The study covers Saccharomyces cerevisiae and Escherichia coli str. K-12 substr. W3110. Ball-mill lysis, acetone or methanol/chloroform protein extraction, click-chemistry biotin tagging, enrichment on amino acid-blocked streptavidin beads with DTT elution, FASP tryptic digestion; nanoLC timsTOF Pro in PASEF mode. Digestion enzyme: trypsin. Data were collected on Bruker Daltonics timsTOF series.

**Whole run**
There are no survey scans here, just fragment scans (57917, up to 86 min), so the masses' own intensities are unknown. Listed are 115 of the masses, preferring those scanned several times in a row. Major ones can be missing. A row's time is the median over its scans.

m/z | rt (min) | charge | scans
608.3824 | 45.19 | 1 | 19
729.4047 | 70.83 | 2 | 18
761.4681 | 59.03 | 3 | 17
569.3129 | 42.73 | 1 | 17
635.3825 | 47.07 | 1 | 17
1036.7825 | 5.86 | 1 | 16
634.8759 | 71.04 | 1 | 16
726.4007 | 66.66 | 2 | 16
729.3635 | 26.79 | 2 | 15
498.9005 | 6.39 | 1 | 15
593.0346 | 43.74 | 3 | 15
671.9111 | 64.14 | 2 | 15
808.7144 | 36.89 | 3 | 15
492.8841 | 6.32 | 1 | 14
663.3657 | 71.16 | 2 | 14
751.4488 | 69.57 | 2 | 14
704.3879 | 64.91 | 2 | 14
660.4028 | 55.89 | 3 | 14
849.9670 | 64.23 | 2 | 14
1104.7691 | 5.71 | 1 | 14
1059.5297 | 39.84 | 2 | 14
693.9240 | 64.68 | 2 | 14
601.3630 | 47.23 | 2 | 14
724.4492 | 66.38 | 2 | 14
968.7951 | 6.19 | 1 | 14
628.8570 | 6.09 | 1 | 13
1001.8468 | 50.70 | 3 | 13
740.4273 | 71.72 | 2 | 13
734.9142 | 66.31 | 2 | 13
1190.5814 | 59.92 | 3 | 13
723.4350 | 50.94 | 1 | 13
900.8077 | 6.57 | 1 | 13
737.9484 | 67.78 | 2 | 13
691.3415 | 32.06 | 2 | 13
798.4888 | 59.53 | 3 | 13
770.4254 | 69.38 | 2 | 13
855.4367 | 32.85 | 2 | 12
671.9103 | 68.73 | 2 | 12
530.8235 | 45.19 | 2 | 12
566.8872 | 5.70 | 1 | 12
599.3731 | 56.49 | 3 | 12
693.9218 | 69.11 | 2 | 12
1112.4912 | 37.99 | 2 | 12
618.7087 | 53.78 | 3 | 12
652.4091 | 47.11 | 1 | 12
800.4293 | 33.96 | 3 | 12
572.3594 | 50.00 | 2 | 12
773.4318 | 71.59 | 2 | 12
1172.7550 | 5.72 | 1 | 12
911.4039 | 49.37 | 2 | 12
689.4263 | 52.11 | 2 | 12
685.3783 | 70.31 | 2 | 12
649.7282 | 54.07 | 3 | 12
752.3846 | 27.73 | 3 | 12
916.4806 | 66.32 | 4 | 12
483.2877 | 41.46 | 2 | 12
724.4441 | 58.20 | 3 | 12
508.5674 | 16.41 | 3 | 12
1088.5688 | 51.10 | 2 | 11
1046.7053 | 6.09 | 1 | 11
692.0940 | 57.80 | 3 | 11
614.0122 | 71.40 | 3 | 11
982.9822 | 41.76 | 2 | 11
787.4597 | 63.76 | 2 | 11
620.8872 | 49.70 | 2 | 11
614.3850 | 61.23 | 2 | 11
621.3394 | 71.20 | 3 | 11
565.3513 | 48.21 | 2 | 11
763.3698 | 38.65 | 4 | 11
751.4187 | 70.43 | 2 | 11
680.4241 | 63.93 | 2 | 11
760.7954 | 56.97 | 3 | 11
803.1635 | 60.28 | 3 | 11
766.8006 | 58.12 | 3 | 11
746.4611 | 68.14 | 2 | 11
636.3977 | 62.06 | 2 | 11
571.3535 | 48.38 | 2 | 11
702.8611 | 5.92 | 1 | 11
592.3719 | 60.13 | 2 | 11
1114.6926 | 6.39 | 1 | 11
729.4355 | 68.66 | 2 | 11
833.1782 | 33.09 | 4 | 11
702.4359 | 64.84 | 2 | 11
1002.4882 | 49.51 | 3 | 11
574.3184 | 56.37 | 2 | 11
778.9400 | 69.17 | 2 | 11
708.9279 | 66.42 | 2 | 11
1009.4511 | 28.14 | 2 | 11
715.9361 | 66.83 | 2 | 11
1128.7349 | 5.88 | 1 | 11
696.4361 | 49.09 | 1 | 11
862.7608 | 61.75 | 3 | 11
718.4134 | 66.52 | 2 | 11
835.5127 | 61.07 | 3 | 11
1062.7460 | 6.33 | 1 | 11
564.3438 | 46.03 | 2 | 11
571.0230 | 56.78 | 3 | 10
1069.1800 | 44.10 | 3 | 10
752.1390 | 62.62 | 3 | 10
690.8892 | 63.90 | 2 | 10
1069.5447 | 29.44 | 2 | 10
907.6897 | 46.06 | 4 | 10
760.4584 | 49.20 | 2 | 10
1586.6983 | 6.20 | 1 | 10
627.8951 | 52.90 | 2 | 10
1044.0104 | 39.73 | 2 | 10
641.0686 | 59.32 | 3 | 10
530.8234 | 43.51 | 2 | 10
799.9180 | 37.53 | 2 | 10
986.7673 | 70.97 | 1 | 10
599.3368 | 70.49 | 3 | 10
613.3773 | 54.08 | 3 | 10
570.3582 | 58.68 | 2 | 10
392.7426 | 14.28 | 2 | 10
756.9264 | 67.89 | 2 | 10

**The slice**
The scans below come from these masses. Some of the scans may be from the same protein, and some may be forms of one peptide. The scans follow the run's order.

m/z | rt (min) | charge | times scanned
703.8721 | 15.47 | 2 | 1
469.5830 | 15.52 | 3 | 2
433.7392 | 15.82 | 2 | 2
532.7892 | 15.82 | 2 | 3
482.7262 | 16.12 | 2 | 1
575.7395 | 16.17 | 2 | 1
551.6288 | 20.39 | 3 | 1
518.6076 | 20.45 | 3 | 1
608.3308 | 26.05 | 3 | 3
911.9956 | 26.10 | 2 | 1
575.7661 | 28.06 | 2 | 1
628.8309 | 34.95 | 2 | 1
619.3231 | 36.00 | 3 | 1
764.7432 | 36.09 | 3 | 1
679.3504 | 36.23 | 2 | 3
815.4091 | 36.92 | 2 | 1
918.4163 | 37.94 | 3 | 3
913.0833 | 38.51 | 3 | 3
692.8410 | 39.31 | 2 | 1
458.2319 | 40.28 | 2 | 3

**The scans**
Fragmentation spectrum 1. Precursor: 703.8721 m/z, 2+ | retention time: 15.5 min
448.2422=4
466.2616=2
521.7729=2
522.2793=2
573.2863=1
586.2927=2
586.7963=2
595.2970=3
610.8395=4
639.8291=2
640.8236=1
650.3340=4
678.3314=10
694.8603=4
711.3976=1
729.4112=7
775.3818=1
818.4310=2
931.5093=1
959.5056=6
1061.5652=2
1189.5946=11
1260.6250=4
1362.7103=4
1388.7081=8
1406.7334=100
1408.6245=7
Ion assignments:
m/z 448.2422: y4
m/z 729.4112: y7
m/z 610.8395: y11^2
m/z 678.3314: b6
m/z 775.3818: b7
m/z 959.5056: b9
m/z 1189.5946: b11
m/z 595.2970: b11^2
m/z 1260.6250: b12
m/z 711.3976: y7-H2O
m/z 521.7729: b10-H2O^2
m/z 586.2927: b11-H2O^2
m/z 650.3340: a6
m/z 931.5093: a9
m/z 694.8603: prec-H2O^2
m/z 1406.7334: prec
m/z 522.2793: b10-H2O^2 M+1
m/z 586.7963: b11-H2O^2 M+1
Proposed peptides:
1. ADRTPHPALTEAK | almost certain
Protein: Beta-galactosidase (lacZ, P00722)

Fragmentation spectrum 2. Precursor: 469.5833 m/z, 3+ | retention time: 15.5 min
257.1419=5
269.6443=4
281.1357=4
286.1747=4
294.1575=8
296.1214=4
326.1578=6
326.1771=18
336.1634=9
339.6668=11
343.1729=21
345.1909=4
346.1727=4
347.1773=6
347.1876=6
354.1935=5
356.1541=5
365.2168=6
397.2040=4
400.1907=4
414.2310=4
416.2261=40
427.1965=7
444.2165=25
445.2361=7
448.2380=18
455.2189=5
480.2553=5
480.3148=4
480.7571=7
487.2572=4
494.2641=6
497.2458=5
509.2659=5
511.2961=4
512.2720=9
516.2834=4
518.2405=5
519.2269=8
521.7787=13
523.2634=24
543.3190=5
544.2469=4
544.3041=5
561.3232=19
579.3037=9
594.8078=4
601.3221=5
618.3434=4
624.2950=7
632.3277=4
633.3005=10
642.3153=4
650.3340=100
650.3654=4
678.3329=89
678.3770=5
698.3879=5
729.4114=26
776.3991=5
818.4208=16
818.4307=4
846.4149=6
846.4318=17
Same neutral mass as scan 1, at another charge and at about the same time. Shared peaks include that scan's b6, y4 and y7.
Ion assignments:
m/z 347.1876: y3
m/z 448.2380: y4
m/z 561.3232: y5
m/z 729.4114: y7
m/z 365.2168: y7^2
m/z 343.1729: b3
m/z 444.2165: b4
m/z 678.3329: b6
m/z 339.6668: b6^2
m/z 846.4149: b8
m/z 480.2553: b9^2
m/z 543.3190: y5-H2O
m/z 544.3041: y5-NH3
m/z 427.1965: b4-NH3
m/z 523.2634: b5-H2O
m/z 521.7787: b10-H2O^2
m/z 416.2261: a4
m/z 650.3340: a6
m/z 818.4208: a8
m/z 286.1747: int. ALT
m/z 336.1634: int. TPH
m/z 512.2720: int. PALTE
Proposed peptides:
1. ADRTPHPALTEAK | almost certain
Protein: Beta-galactosidase (lacZ, P00722)

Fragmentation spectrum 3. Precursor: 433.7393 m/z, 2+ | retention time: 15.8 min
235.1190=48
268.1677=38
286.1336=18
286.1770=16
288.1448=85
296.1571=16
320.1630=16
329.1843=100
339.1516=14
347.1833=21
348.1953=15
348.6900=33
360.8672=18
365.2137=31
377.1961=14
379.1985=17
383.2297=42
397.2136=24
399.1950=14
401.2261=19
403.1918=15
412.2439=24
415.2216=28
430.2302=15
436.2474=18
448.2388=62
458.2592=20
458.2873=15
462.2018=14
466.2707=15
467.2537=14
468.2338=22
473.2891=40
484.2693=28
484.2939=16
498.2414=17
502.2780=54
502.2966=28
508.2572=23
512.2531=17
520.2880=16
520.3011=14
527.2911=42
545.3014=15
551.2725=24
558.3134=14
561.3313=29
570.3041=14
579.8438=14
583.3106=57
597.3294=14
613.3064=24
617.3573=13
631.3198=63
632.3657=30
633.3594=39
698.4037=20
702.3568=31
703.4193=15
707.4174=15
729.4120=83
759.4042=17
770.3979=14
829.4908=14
Compared with scan 2, the neutral mass is about 540.26 Da lighter. The peaks in common include scan 2's y4, y5, y7 and y7^2.
Ion assignments:
m/z 448.2388: y4
m/z 561.3313: y5
m/z 632.3657: y6
m/z 729.4120: y7
m/z 365.2137: y7^2
m/z 235.1190: b2
m/z 520.2880: b5
m/z 329.1843: y3-H2O
m/z 430.2302: y4-H2O
m/z 288.1448: b3-H2O
m/z 401.2261: b4-H2O
m/z 502.2780: b5-H2O
m/z 631.3198: b6-H2O
m/z 702.3568: b7-H2O
m/z 268.1677: int. ALT-H2O
m/z 286.1770: int. ALT
m/z 383.2297: int. PALT
m/z 415.2216: int. ALTE
m/z 583.3106: int. PALTEA
Proposed peptides:
1. HPALTEAK | almost certain
Protein: Beta-galactosidase (lacZ, P00722)

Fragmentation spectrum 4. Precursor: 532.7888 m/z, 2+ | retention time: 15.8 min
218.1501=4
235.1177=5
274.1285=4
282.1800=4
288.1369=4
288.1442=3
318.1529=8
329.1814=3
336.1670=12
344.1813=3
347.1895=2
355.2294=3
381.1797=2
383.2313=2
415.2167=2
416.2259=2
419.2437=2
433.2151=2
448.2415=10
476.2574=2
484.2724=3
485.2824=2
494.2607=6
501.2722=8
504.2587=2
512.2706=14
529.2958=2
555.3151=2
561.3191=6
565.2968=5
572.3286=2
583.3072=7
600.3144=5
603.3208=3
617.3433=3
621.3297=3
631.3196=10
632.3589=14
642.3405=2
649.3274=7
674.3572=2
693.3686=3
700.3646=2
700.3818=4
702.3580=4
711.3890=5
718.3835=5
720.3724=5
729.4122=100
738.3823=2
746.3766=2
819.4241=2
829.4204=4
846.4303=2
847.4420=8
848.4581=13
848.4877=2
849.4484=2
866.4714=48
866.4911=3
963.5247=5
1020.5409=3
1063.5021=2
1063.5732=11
Against scan 3, the neutral mass is about 198.10 Da heavier. The peaks in common include that scan's y4, y5, y6 and y7. Moved by the same mass: scan 3's b2 to 433.2151 (b4 here), b5 to 718.3835 (b7 here).
Ion assignments:
m/z 218.1501: y2
m/z 347.1895: y3
m/z 448.2415: y4
m/z 561.3191: y5
m/z 632.3589: y6
m/z 729.4122: y7
m/z 866.4714: y8
m/z 963.5247: y9
m/z 336.1670: b3
m/z 433.2151: b4
m/z 504.2587: b5
m/z 617.3433: b6
m/z 718.3835: b7
m/z 847.4420: b8
m/z 329.1814: y3-H2O
m/z 848.4581: y8-H2O
m/z 849.4484: y8-NH3
m/z 318.1529: b3-H2O
m/z 415.2167: b4-H2O
m/z 700.3818: b7-H2O
m/z 829.4204: b8-H2O
m/z 476.2574: a5
m/z 235.1177: int. PH
m/z 282.1800: int. PAL
m/z 344.1813: int. LTE
m/z 383.2313: int. PALT
m/z 512.2706: int. PALTE
m/z 583.3072: int. PALTEA
Proposed peptides:
1. TPHPALTEAK | almost certain
Protein: Beta-galactosidase (lacZ, P00722)

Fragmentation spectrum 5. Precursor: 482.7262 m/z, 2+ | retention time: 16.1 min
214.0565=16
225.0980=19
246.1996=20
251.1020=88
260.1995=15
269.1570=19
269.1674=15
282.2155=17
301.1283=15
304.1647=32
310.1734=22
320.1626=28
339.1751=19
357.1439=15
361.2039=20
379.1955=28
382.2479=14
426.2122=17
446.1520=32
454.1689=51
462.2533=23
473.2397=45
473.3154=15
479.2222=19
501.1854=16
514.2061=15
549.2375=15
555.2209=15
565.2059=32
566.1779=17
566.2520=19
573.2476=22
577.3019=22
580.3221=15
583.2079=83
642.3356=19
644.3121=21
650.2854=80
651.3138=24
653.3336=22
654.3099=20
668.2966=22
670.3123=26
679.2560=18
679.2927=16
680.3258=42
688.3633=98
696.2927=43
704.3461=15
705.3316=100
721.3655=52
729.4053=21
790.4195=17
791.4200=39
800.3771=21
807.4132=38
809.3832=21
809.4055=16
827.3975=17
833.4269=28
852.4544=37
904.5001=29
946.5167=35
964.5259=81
Ion assignments:
m/z 269.1570: y2
m/z 382.2479: y3
m/z 827.3975: y7
m/z 225.0980: b2
m/z 454.1689: b4
m/z 583.2079: b5
m/z 696.2927: b6
m/z 809.3832: b7
m/z 304.1647: y5-H2O^2
m/z 565.2059: b5-H2O
m/z 566.1779: b5-NH3
m/z 679.2560: b6-NH3
m/z 668.2966: a6
Proposed peptides:
1. HSDNELLH | almost certain
Protein: Beta-galactosidase (lacZ, P00722)

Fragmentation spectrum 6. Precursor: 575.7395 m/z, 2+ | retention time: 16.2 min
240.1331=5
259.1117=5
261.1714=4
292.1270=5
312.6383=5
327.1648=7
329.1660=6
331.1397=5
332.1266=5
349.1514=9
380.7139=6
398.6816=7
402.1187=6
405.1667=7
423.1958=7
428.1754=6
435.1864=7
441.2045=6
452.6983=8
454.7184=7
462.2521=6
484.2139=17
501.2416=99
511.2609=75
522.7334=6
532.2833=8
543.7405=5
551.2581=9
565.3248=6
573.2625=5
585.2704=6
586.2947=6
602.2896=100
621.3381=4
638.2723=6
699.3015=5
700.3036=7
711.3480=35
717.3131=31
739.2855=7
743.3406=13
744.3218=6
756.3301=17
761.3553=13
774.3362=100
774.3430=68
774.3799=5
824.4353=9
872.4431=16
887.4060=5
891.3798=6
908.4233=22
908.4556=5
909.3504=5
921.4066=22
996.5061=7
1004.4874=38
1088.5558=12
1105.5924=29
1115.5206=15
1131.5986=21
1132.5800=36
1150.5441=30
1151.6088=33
Ion assignments:
m/z 501.2416: y4
m/z 602.2896: y5
m/z 717.3131: y6
m/z 774.3362: y7
m/z 921.4066: y8
m/z 484.2139: y4-NH3
m/z 699.3015: y6-H2O
m/z 756.3301: y7-H2O
m/z 452.6983: y8-NH3^2
m/z 428.1754: int. DTPN
Proposed peptides:
1. GGDFGDTPNDR | almost certain
Protein: Beta-galactosidase (lacZ, P00722)

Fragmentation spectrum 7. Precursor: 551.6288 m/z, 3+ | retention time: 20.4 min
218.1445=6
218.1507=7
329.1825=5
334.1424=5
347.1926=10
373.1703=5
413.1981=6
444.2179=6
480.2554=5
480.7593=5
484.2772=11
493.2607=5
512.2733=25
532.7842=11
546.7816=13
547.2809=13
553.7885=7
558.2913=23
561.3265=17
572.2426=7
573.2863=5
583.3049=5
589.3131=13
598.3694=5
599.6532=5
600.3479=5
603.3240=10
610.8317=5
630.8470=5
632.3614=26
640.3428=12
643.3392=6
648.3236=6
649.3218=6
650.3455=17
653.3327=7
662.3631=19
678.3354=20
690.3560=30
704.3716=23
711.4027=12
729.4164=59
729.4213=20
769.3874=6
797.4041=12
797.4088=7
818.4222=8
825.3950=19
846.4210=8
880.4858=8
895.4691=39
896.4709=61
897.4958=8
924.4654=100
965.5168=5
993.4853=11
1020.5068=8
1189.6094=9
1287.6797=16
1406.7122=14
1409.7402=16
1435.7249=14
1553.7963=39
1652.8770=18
Compared with scan 1, the neutral mass is about 246.13 Da heavier. The peaks in common include that scan's y7 and y11^2. Moved by the same mass: scan 1's b6 to 924.4654 (b8 here), b11 to 1435.7249 (b13 here).
Ion assignments:
m/z 218.1507: y2
m/z 347.1926: y3
m/z 561.3265: y5
m/z 632.3614: y6
m/z 729.4164: y7
m/z 532.7842: y10^2
m/z 610.8317: y11^2
m/z 1406.7122: y13
m/z 1553.7963: y14
m/z 589.3131: b5
m/z 690.3560: b6
m/z 924.4654: b8
m/z 546.7816: b10^2
m/z 603.3240: b11^2
m/z 1435.7249: b13
m/z 329.1825: y3-H2O
m/z 711.4027: y7-H2O
m/z 769.3874: b7-H2O
m/z 662.3631: a6
m/z 896.4709: a8
m/z 1652.8770: prec
m/z 444.2179: int. ADRT
m/z 512.2733: int. PALTE
m/z 583.3049: int. PALTEA
m/z 547.2809: b10^2 M+1
Proposed peptides:
1. VFADRTPHPALTEAK | almost certain
Protein: Beta-galactosidase (lacZ, P00722)

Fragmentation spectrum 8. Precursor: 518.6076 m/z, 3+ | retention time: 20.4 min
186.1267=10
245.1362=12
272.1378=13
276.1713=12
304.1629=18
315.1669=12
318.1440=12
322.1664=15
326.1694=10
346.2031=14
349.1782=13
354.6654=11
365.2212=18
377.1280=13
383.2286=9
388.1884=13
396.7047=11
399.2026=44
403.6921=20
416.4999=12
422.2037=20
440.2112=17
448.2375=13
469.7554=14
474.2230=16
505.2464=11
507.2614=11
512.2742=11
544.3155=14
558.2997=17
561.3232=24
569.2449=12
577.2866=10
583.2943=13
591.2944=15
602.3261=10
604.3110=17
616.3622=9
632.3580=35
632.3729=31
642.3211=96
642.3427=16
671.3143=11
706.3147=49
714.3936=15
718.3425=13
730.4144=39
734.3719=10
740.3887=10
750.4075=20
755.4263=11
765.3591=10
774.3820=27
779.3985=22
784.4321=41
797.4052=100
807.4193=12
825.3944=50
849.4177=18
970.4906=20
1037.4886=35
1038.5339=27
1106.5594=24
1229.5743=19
Compared with scan 7, the neutral mass is about 99.06 Da lighter. The peaks in common include scan 7's y5 and y6. Shifted by that mass: that scan's b8 to 825.3944 (b7 here).
Ion assignments:
m/z 448.2375: y4
m/z 561.3232: y5
m/z 632.3580: y6
m/z 825.3944: b7
m/z 1106.5594: b10
m/z 604.3110: b11^2
m/z 602.3261: y11-NH3^2
m/z 671.3143: b6-NH3
m/z 797.4052: a7
Proposed peptides:
1. FADRTPHPALTEAK | highly likely
Protein: Beta-galactosidase (lacZ, P00722)

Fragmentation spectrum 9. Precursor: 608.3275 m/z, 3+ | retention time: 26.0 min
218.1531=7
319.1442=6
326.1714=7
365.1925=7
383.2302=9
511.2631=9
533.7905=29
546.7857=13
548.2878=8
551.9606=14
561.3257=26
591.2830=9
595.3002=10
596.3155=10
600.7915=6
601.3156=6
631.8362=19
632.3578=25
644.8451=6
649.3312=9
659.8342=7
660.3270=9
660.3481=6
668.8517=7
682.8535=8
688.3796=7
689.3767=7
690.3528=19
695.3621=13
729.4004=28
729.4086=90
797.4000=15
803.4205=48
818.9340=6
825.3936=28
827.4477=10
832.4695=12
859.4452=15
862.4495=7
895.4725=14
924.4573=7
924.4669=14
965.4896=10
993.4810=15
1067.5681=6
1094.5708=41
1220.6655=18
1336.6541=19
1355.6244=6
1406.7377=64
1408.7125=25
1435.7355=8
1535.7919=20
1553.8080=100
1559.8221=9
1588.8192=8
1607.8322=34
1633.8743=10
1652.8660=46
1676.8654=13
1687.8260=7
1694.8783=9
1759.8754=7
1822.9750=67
Against scan 7, the neutral mass is about 170.10 Da heavier. Recurring here: that scan's y2, y5, y6, y7, y13 and y14. Moved by the same mass, divided by the ion's charge: that scan's b8 to 1094.5708 (b10 here), b10^2 to 631.8362 (b12^2 here), b11^2 to 688.3796 (b13^2 here).
Ion assignments:
m/z 218.1531: y2
m/z 561.3257: y5
m/z 632.3578: y6
m/z 729.4086: y7
m/z 1220.6655: y11
m/z 1406.7377: y13
m/z 1553.8080: y14
m/z 1652.8660: y15
m/z 1094.5708: b10
m/z 596.3155: b11^2
m/z 631.8362: b12^2
m/z 688.3796: b13^2
m/z 803.4205: b15^2
m/z 1676.8654: b16
m/z 659.8342: y12-NH3^2
m/z 695.3621: y13-NH3^2
m/z 1535.7919: y14-H2O
m/z 1588.8192: b15-NH3
m/z 1822.9750: prec
m/z 383.2302: int. PALT
Proposed peptides:
1. GLVFADRTPHPALTEAK | almost certain
Protein: Beta-galactosidase (lacZ, P00722)

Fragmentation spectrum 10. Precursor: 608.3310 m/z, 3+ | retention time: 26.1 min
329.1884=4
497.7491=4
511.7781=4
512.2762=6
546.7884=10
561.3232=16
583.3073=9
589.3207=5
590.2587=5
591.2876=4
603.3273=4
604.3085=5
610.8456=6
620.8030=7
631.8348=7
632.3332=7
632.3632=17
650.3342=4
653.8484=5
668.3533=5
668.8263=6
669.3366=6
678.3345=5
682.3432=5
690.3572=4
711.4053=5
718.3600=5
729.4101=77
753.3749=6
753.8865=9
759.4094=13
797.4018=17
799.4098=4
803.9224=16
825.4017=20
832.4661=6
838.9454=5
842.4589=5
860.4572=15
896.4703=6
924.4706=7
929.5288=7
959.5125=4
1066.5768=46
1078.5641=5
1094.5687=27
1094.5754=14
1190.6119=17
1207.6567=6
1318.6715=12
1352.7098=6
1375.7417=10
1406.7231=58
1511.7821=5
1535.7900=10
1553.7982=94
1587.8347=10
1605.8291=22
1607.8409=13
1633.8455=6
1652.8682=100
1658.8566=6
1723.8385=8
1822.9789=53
Same precursor as scan 9 and at about the same time. Recurring here: scan 9's b10, b12^2, y5, y6, y7, y13, y14 and y15.
Ion assignments:
m/z 561.3232: y5
m/z 632.3632: y6
m/z 729.4101: y7
m/z 610.8456: y11^2
m/z 668.3533: y12^2
m/z 1406.7231: y13
m/z 1553.7982: y14
m/z 1652.8682: y15
m/z 589.3207: y16^3
m/z 759.4094: b7
m/z 860.4572: b8
m/z 1094.5754: b10
m/z 631.8348: b12^2
m/z 1375.7417: b13
m/z 1605.8291: b15
m/z 838.9454: b16^2
m/z 711.4053: y7-H2O
m/z 1318.6715: y12-NH3
m/z 1535.7900: y14-H2O
m/z 842.4589: b8-H2O
m/z 1587.8347: b15-H2O
m/z 1658.8566: b16-H2O
m/z 832.4661: a8
m/z 1066.5768: a10
m/z 1822.9789: prec
m/z 583.3073: int. PALTEA
m/z 632.3332: b12^2 M+1
Proposed peptides:
1. GLVFADRTPHPALTEAK | almost certain
Protein: Beta-galactosidase (lacZ, P00722)

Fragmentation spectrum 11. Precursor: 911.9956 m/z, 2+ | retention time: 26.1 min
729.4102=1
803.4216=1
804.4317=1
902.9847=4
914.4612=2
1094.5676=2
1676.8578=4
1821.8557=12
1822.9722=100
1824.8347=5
The same neutral mass as scan 9, in a different charge state and at about the same time. Shared peaks include scan 9's b10, b15^2, b16 and y7.
Ion assignments:
m/z 729.4102: y7
m/z 1094.5676: b10
m/z 803.4216: b15^2
m/z 1676.8578: b16
m/z 902.9847: prec-H2O^2
m/z 1822.9722: prec
Proposed peptides:
1. GLVFADRTPHPALTEAK | about even
Protein: Beta-galactosidase (lacZ, P00722), if the peptide is right

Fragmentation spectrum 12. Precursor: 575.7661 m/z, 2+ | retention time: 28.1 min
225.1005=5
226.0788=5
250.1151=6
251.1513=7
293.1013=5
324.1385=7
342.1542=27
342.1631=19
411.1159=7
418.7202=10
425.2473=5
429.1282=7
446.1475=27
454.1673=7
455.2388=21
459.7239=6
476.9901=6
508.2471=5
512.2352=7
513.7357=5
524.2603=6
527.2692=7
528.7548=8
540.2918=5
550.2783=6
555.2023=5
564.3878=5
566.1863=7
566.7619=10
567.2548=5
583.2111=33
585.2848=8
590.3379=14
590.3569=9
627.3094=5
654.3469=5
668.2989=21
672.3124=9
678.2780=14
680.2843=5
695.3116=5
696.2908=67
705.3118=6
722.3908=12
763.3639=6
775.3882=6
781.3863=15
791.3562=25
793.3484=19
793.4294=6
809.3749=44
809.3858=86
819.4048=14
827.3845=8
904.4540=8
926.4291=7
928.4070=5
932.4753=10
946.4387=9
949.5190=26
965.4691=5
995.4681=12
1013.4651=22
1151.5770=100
Relative to scan 5, this peptide measures about 186.08 Da heavier. Shared peaks include that scan's b2, b4, b5, b6 and b7. Shifted by that mass: scan 5's y2 to 455.2388 (y3 here), y7 to 1013.4651 (y8 here).
Ion assignments:
m/z 342.1542: y2
m/z 455.2388: y3
m/z 926.4291: y7
m/z 1013.4651: y8
m/z 225.1005: b2
m/z 454.1673: b4
m/z 583.2111: b5
m/z 696.2908: b6
m/z 809.3749: b7
m/z 946.4387: b8
m/z 995.4681: y8-H2O
m/z 566.1863: b5-NH3
m/z 678.2780: b6-H2O
m/z 791.3562: b7-H2O
m/z 668.2989: a6
m/z 781.3863: a7
m/z 566.7619: prec-H2O^2
m/z 567.2548: prec-NH3^2
m/z 446.1475: int. SDNE
Proposed peptides:
1. HSDNELLHW | almost certain
Protein: Beta-galactosidase (lacZ, P00722)

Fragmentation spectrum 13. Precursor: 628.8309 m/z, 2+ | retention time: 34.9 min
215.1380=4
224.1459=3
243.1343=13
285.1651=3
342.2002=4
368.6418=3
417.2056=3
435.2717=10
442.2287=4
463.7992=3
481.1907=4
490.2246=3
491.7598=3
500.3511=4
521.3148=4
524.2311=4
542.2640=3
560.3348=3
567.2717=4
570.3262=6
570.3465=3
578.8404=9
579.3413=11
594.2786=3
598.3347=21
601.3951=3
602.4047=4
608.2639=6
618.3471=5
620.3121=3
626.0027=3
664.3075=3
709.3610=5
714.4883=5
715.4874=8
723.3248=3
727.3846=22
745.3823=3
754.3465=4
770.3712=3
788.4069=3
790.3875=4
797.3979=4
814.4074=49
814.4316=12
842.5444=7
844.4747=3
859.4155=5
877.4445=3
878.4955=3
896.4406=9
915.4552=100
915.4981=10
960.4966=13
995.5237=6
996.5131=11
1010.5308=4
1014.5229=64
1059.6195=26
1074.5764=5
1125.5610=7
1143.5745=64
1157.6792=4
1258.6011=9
Ion assignments:
m/z 435.2717: y3
m/z 598.3347: y4
m/z 727.3846: y5
m/z 814.4074: y6
m/z 915.4552: y7
m/z 1014.5229: y8
m/z 1143.5745: y9
m/z 243.1343: b2
m/z 342.2002: b3
m/z 709.3610: y5-H2O
m/z 996.5131: y8-H2O
m/z 1125.5610: y9-H2O
m/z 215.1380: a2
m/z 620.3121: prec-NH3^2
m/z 481.1907: int. TSEY
Proposed peptides:
1. IEVTSEYLFR | almost certain
Protein: Beta-galactosidase (lacZ, P00722)

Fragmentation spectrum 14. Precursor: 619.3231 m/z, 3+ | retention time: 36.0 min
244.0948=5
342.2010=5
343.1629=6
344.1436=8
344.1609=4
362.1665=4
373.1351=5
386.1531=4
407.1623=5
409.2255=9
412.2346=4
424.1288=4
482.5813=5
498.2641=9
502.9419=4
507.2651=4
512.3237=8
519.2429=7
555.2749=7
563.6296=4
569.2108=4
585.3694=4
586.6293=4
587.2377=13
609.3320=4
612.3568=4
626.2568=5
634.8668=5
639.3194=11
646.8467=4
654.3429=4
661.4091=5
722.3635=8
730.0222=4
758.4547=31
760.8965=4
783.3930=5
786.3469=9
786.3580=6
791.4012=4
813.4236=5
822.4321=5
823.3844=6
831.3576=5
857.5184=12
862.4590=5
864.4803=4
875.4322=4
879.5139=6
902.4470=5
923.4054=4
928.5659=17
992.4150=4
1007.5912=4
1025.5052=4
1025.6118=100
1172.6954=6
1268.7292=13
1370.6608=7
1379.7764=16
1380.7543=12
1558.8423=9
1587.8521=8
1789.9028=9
Ion assignments:
m/z 661.4091: y5
m/z 758.4547: y6
m/z 857.5184: y7
m/z 928.5659: y8
m/z 1025.6118: y9
m/z 1172.6954: y10
m/z 344.1436: b3
m/z 587.2377: b5
m/z 831.3576: b7
m/z 1007.5912: y9-H2O
m/z 1379.7764: y12-H2O
m/z 1380.7543: y12-NH3
m/z 569.2108: b5-H2O
m/z 244.0948: int. DQ
m/z 373.1351: int. EDQ
m/z 412.2346: int. PKW
m/z 612.3568: int. PKWSI
Proposed peptides:
1. VDEDQPFPAVPKWSIK | almost certain
Protein: Beta-galactosidase (lacZ, P00722)

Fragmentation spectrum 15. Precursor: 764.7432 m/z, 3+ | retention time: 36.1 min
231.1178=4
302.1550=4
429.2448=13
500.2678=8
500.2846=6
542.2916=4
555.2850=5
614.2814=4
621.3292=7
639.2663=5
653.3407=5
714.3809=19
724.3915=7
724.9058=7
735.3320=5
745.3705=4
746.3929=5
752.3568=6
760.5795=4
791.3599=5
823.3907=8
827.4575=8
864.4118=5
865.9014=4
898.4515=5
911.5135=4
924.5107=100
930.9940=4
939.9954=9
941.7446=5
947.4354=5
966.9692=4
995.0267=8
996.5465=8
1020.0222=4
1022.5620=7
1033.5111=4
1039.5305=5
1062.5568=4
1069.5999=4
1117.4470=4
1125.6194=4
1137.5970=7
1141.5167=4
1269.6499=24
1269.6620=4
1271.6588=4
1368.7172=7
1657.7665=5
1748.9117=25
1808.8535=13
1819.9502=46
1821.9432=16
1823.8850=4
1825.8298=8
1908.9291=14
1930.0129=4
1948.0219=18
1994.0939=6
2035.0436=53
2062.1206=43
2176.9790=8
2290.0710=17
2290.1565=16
Ion assignments:
m/z 429.2448: y4
m/z 500.2846: y5
m/z 714.3809: y7
m/z 827.4575: y8
m/z 924.5107: y9
m/z 2062.1206: y21
m/z 231.1178: b2
m/z 302.1550: b3
m/z 996.5465: b10
m/z 542.2916: b11^2
m/z 1269.6499: b13
m/z 1368.7172: b14
m/z 930.9940: y19-NH3^2
m/z 1022.5620: y21-H2O^2
m/z 724.3915: b15-H2O^2
Proposed peptides:
1. MVALDGKPLASGEVPLDVAPQGK | highly likely
Protein: Beta-galactosidase (lacZ, P00722)

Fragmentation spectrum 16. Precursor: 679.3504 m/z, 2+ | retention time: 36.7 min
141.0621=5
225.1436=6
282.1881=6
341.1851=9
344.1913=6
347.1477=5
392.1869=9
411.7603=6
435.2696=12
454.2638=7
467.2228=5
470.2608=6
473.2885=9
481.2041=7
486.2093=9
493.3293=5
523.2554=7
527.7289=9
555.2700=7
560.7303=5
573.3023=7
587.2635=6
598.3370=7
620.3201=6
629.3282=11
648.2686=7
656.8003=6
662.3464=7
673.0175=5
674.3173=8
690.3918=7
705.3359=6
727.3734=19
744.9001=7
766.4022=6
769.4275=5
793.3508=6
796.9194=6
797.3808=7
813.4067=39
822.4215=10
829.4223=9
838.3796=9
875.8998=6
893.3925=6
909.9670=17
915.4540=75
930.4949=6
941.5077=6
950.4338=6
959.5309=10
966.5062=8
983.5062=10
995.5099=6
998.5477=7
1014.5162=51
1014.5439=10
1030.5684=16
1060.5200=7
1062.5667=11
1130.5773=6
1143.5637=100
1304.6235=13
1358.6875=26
Against scan 13, the neutral mass is about 101.04 Da heavier. Shared peaks include that scan's y3, y4, y5, y7, y8 and y9.
Ion assignments:
m/z 435.2696: y3
m/z 598.3370: y4
m/z 727.3734: y5
m/z 915.4540: y7
m/z 1014.5162: y8
m/z 1143.5637: y9
m/z 797.3808: y6-NH3
m/z 620.3201: y10-NH3^2
Proposed peptides:
1. TIEVTSEYLFR | almost certain
Protein: Beta-galactosidase (lacZ, P00722)

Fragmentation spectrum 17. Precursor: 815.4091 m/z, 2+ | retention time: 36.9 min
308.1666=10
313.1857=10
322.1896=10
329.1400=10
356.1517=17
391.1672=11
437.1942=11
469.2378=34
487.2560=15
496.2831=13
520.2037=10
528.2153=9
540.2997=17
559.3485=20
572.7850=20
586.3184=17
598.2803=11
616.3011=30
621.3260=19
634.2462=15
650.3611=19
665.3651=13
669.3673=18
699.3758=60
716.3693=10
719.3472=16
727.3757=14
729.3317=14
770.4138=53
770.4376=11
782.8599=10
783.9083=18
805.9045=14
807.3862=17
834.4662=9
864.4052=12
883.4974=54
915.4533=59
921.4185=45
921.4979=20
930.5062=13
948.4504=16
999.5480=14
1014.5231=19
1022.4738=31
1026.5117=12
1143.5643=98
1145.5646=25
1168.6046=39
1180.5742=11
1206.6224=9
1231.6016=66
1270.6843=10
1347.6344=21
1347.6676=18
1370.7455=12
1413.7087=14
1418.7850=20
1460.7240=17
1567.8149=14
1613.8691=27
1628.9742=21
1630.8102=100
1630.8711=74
Relative to scan 16, this peptide measures about 272.12 Da heavier. Recurring here: that scan's y5, y7, y8 and y9.
Ion assignments:
m/z 322.1896: y2
m/z 727.3757: y5
m/z 915.4533: y7
m/z 1014.5231: y8
m/z 1143.5643: y9
m/z 487.2560: b5
m/z 356.1517: b4-H2O
m/z 469.2378: b5-H2O
m/z 598.2803: b6-H2O
Proposed peptides:
1. SGQTIEVTSEYLFR | highly likely
Protein: Beta-galactosidase (lacZ, P00722)

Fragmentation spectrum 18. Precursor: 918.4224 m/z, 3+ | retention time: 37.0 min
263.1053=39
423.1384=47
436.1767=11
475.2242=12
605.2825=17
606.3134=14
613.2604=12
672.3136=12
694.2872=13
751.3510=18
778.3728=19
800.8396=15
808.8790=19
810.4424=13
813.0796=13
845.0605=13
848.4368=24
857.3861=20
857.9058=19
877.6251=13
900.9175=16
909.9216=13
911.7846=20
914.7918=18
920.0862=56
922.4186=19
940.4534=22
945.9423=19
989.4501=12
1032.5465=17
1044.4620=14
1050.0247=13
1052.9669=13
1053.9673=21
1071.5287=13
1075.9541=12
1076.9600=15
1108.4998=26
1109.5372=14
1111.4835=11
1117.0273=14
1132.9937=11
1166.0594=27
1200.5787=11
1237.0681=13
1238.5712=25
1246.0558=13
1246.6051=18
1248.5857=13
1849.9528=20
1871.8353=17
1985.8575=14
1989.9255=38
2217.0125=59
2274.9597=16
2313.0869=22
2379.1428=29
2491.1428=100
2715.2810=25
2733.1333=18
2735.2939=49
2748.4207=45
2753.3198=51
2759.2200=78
Ion assignments:
m/z 263.1053: y2
m/z 423.1384: y3
m/z 1989.9255: b20
m/z 1052.9669: b21^2
m/z 1109.5372: b22^2
m/z 1166.0594: b23^2
m/z 2491.1428: b24
m/z 1246.0558: b24^2
m/z 900.9175: b18-NH3^2
m/z 1871.8353: b19-NH3
m/z 1044.4620: b21-NH3^2
m/z 2313.0869: b23-H2O
m/z 1237.0681: b24-H2O^2
Proposed peptides:
1. SVDPSRPVQYEGGGADTTATDIIC(cam)PM(ox) | about even
Protein: Beta-galactosidase (lacZ, P00722), if the peptide is right

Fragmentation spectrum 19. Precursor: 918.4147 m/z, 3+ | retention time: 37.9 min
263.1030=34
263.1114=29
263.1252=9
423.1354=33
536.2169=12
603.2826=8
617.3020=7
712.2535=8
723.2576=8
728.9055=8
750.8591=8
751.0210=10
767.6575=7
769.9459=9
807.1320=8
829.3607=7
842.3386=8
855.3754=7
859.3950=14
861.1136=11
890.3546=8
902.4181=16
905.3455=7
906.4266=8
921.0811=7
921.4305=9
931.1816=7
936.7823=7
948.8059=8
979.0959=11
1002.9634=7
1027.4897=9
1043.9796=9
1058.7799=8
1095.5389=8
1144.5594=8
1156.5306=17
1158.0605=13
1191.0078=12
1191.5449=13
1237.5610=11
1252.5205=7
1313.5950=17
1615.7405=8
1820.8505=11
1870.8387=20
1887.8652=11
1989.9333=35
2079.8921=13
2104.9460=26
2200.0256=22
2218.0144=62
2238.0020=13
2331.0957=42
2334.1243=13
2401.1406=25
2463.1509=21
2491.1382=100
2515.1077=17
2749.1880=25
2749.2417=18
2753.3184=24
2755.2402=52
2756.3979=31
Ion assignments:
m/z 263.1030: y2
m/z 423.1354: y3
m/z 536.2169: y4
m/z 750.8591: b15^2
m/z 1615.7405: b16
m/z 1989.9333: b20
m/z 2104.9460: b21
m/z 2218.0144: b22
m/z 2331.0957: b23
m/z 2491.1382: b24
m/z 1870.8387: b19-H2O
m/z 1043.9796: b21-H2O^2
m/z 2200.0256: b22-H2O
m/z 1237.5610: b24-NH3^2
m/z 2463.1509: a24
Proposed peptides:
1. SVDPSRPVQYEGGGADTTATDIIC(cam)PM(ox) | highly likely
Protein: Beta-galactosidase (lacZ, P00722)

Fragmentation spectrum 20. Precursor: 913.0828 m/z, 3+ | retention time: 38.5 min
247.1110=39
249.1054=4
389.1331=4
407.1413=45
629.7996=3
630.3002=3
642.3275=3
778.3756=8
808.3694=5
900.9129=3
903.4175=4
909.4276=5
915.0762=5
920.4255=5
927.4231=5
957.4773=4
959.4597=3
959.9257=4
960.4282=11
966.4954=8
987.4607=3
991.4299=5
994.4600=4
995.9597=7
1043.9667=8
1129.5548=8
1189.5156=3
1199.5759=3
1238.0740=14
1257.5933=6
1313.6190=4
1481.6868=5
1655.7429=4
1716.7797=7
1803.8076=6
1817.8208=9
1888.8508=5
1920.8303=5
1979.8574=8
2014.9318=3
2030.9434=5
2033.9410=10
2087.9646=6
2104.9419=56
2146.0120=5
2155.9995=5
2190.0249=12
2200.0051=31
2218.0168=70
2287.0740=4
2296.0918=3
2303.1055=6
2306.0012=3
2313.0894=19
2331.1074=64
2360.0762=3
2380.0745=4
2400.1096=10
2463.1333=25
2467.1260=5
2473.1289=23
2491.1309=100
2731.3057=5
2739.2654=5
Compared with scan 19, the neutral mass is about 16.00 Da lighter. Shared peaks include that scan's b21, b22, b23 and b24. Shifted by that mass: scan 19's y2 to 247.1110, y3 to 407.1413.
Ion assignments:
m/z 247.1110: y2
m/z 407.1413: y3
m/z 920.4255: y8
m/z 642.3275: b6
m/z 966.4954: b9
m/z 1129.5548: b10
m/z 629.7996: b11^2
m/z 808.3694: b16^2
m/z 1716.7797: b17
m/z 1817.8208: b18
m/z 909.4276: b18^2
m/z 1888.8508: b19
m/z 2104.9419: b21
m/z 2218.0168: b22
m/z 2331.1074: b23
m/z 2491.1309: b24
m/z 389.1331: y3-H2O
m/z 900.9129: b18-NH3^2
m/z 1043.9667: b21-H2O^2
m/z 2200.0051: b22-H2O
m/z 2313.0894: b23-H2O
m/z 2473.1289: b24-H2O
m/z 2190.0249: a22
m/z 2303.1055: a23
m/z 2463.1333: a24
m/z 630.3002: b11^2 M+1
Proposed peptides:
1. SVDPSRPVQYEGGGADTTATDIIC(cam)PM | highly likely
Protein: Beta-galactosidase (lacZ, P00722)

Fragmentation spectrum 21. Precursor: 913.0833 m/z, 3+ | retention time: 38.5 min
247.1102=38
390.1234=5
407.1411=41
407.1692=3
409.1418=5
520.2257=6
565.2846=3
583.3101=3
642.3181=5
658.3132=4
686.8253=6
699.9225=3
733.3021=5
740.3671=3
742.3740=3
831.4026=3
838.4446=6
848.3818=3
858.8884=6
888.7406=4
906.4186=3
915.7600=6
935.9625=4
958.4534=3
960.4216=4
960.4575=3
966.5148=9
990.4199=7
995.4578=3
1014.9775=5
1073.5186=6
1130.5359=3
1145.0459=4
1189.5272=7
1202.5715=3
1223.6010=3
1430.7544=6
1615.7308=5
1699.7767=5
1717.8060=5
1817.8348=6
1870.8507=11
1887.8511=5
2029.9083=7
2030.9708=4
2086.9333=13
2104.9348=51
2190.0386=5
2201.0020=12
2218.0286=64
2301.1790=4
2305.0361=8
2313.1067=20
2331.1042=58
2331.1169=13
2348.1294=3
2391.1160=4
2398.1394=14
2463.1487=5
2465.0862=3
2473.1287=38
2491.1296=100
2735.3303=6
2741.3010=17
Same precursor as scan 20 and at about the same time. Recurring here: that scan's b6, b18, b21, b22, b23, b24, y2 and y3.
Ion assignments:
m/z 247.1102: y2
m/z 407.1411: y3
m/z 520.2257: y4
m/z 642.3181: b6
m/z 838.4446: b8
m/z 565.2846: b10^2
m/z 658.3132: b12^2
m/z 686.8253: b13^2
m/z 1615.7308: b16
m/z 858.8884: b17^2
m/z 1817.8348: b18
m/z 995.4578: b20^2
m/z 2104.9348: b21
m/z 2218.0286: b22
m/z 2331.1042: b23
m/z 2491.1296: b24
m/z 1870.8507: b19-H2O
m/z 2086.9333: b21-H2O
m/z 2201.0020: b22-NH3
m/z 2313.1067: b23-H2O
m/z 2473.1287: b24-H2O
m/z 2190.0386: a22
m/z 2463.1487: a24
Proposed peptides:
1. SVDPSRPVQYEGGGADTTATDIIC(cam)PM | almost certain
Protein: Beta-galactosidase (lacZ, P00722)

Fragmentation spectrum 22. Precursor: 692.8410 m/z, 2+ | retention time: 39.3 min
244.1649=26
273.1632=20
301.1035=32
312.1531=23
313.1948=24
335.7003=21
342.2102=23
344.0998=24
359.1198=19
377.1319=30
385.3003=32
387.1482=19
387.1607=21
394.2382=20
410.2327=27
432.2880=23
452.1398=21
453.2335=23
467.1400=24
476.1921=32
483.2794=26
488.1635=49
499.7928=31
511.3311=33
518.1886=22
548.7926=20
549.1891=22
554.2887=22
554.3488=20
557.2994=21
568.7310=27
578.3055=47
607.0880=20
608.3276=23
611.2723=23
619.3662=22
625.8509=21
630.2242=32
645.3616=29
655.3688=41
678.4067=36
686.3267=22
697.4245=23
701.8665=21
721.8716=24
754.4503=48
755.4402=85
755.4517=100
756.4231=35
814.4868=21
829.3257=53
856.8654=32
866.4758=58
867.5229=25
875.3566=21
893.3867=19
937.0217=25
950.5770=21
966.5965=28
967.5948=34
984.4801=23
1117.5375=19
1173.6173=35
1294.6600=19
Ion assignments: -
Proposed peptides: unassigned

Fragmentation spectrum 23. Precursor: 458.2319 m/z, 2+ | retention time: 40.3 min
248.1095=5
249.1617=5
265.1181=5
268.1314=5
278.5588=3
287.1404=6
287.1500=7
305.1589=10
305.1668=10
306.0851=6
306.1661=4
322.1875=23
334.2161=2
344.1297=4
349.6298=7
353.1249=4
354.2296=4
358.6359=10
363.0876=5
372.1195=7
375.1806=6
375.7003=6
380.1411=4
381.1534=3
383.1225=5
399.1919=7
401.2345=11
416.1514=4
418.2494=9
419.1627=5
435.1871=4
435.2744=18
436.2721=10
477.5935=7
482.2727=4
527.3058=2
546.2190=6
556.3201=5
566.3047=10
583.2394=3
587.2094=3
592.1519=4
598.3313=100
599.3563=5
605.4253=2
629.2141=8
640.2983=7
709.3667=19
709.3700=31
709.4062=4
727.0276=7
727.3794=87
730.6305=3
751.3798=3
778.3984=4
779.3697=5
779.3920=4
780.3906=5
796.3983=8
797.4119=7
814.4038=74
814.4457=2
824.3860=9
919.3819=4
Relative to scan 13, the neutral mass is about 341.20 Da lighter. Shared peaks include that scan's y3, y4, y5 and y6.
Ion assignments:
m/z 322.1875: y2
m/z 435.2744: y3
m/z 598.3313: y4
m/z 727.3794: y5
m/z 814.4038: y6
m/z 305.1589: y2-NH3
m/z 418.2494: y3-NH3
m/z 709.3667: y5-H2O
m/z 796.3983: y6-H2O
m/z 399.1919: y6-NH3^2
Proposed peptides:
1. TSEYLFR | almost certain
Protein: Beta-galactosidase (lacZ, P00722)

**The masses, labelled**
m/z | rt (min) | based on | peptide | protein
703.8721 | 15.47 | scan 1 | ADRTPHPALTEAK | lacZ
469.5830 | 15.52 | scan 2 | ADRTPHPALTEAK | lacZ
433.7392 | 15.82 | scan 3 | HPALTEAK | lacZ
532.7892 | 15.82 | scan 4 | TPHPALTEAK | lacZ
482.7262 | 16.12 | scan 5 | HSDNELLH | lacZ
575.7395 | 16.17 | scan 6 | GGDFGDTPNDR | lacZ
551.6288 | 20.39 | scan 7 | VFADRTPHPALTEAK | lacZ
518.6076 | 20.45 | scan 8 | FADRTPHPALTEAK | lacZ
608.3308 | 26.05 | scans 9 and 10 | GLVFADRTPHPALTEAK | lacZ
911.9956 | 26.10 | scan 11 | GLVFADRTPHPALTEAK (uncertain) | lacZ, if the peptide is right
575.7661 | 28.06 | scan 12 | HSDNELLHW | lacZ
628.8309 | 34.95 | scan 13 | IEVTSEYLFR | lacZ
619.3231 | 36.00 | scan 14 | VDEDQPFPAVPKWSIK | lacZ
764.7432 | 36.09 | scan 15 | MVALDGKPLASGEVPLDVAPQGK | lacZ
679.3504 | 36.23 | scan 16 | TIEVTSEYLFR | lacZ
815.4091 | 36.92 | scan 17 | SGQTIEVTSEYLFR | lacZ
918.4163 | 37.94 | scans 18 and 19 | SVDPSRPVQYEGGGADTTATDIIC(cam)PM(ox) | lacZ
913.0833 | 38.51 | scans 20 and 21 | SVDPSRPVQYEGGGADTTATDIIC(cam)PM | lacZ
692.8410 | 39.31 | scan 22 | no label | -
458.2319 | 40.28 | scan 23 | TSEYLFR | lacZ

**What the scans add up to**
- Scans 1, 2, 3, 4, 5, 6, 7, 8, 9, 10, 12, 13, 14, 15, 16, 17, 19, 20, 21 and 23: 16 peptides of Beta-galactosidase (lacZ, P00722). These scans cover residues 478-503, 507-522, 590-600, 606-622 and 633-678 of its 1024 residues. Scans 11 and 18 may belong here too.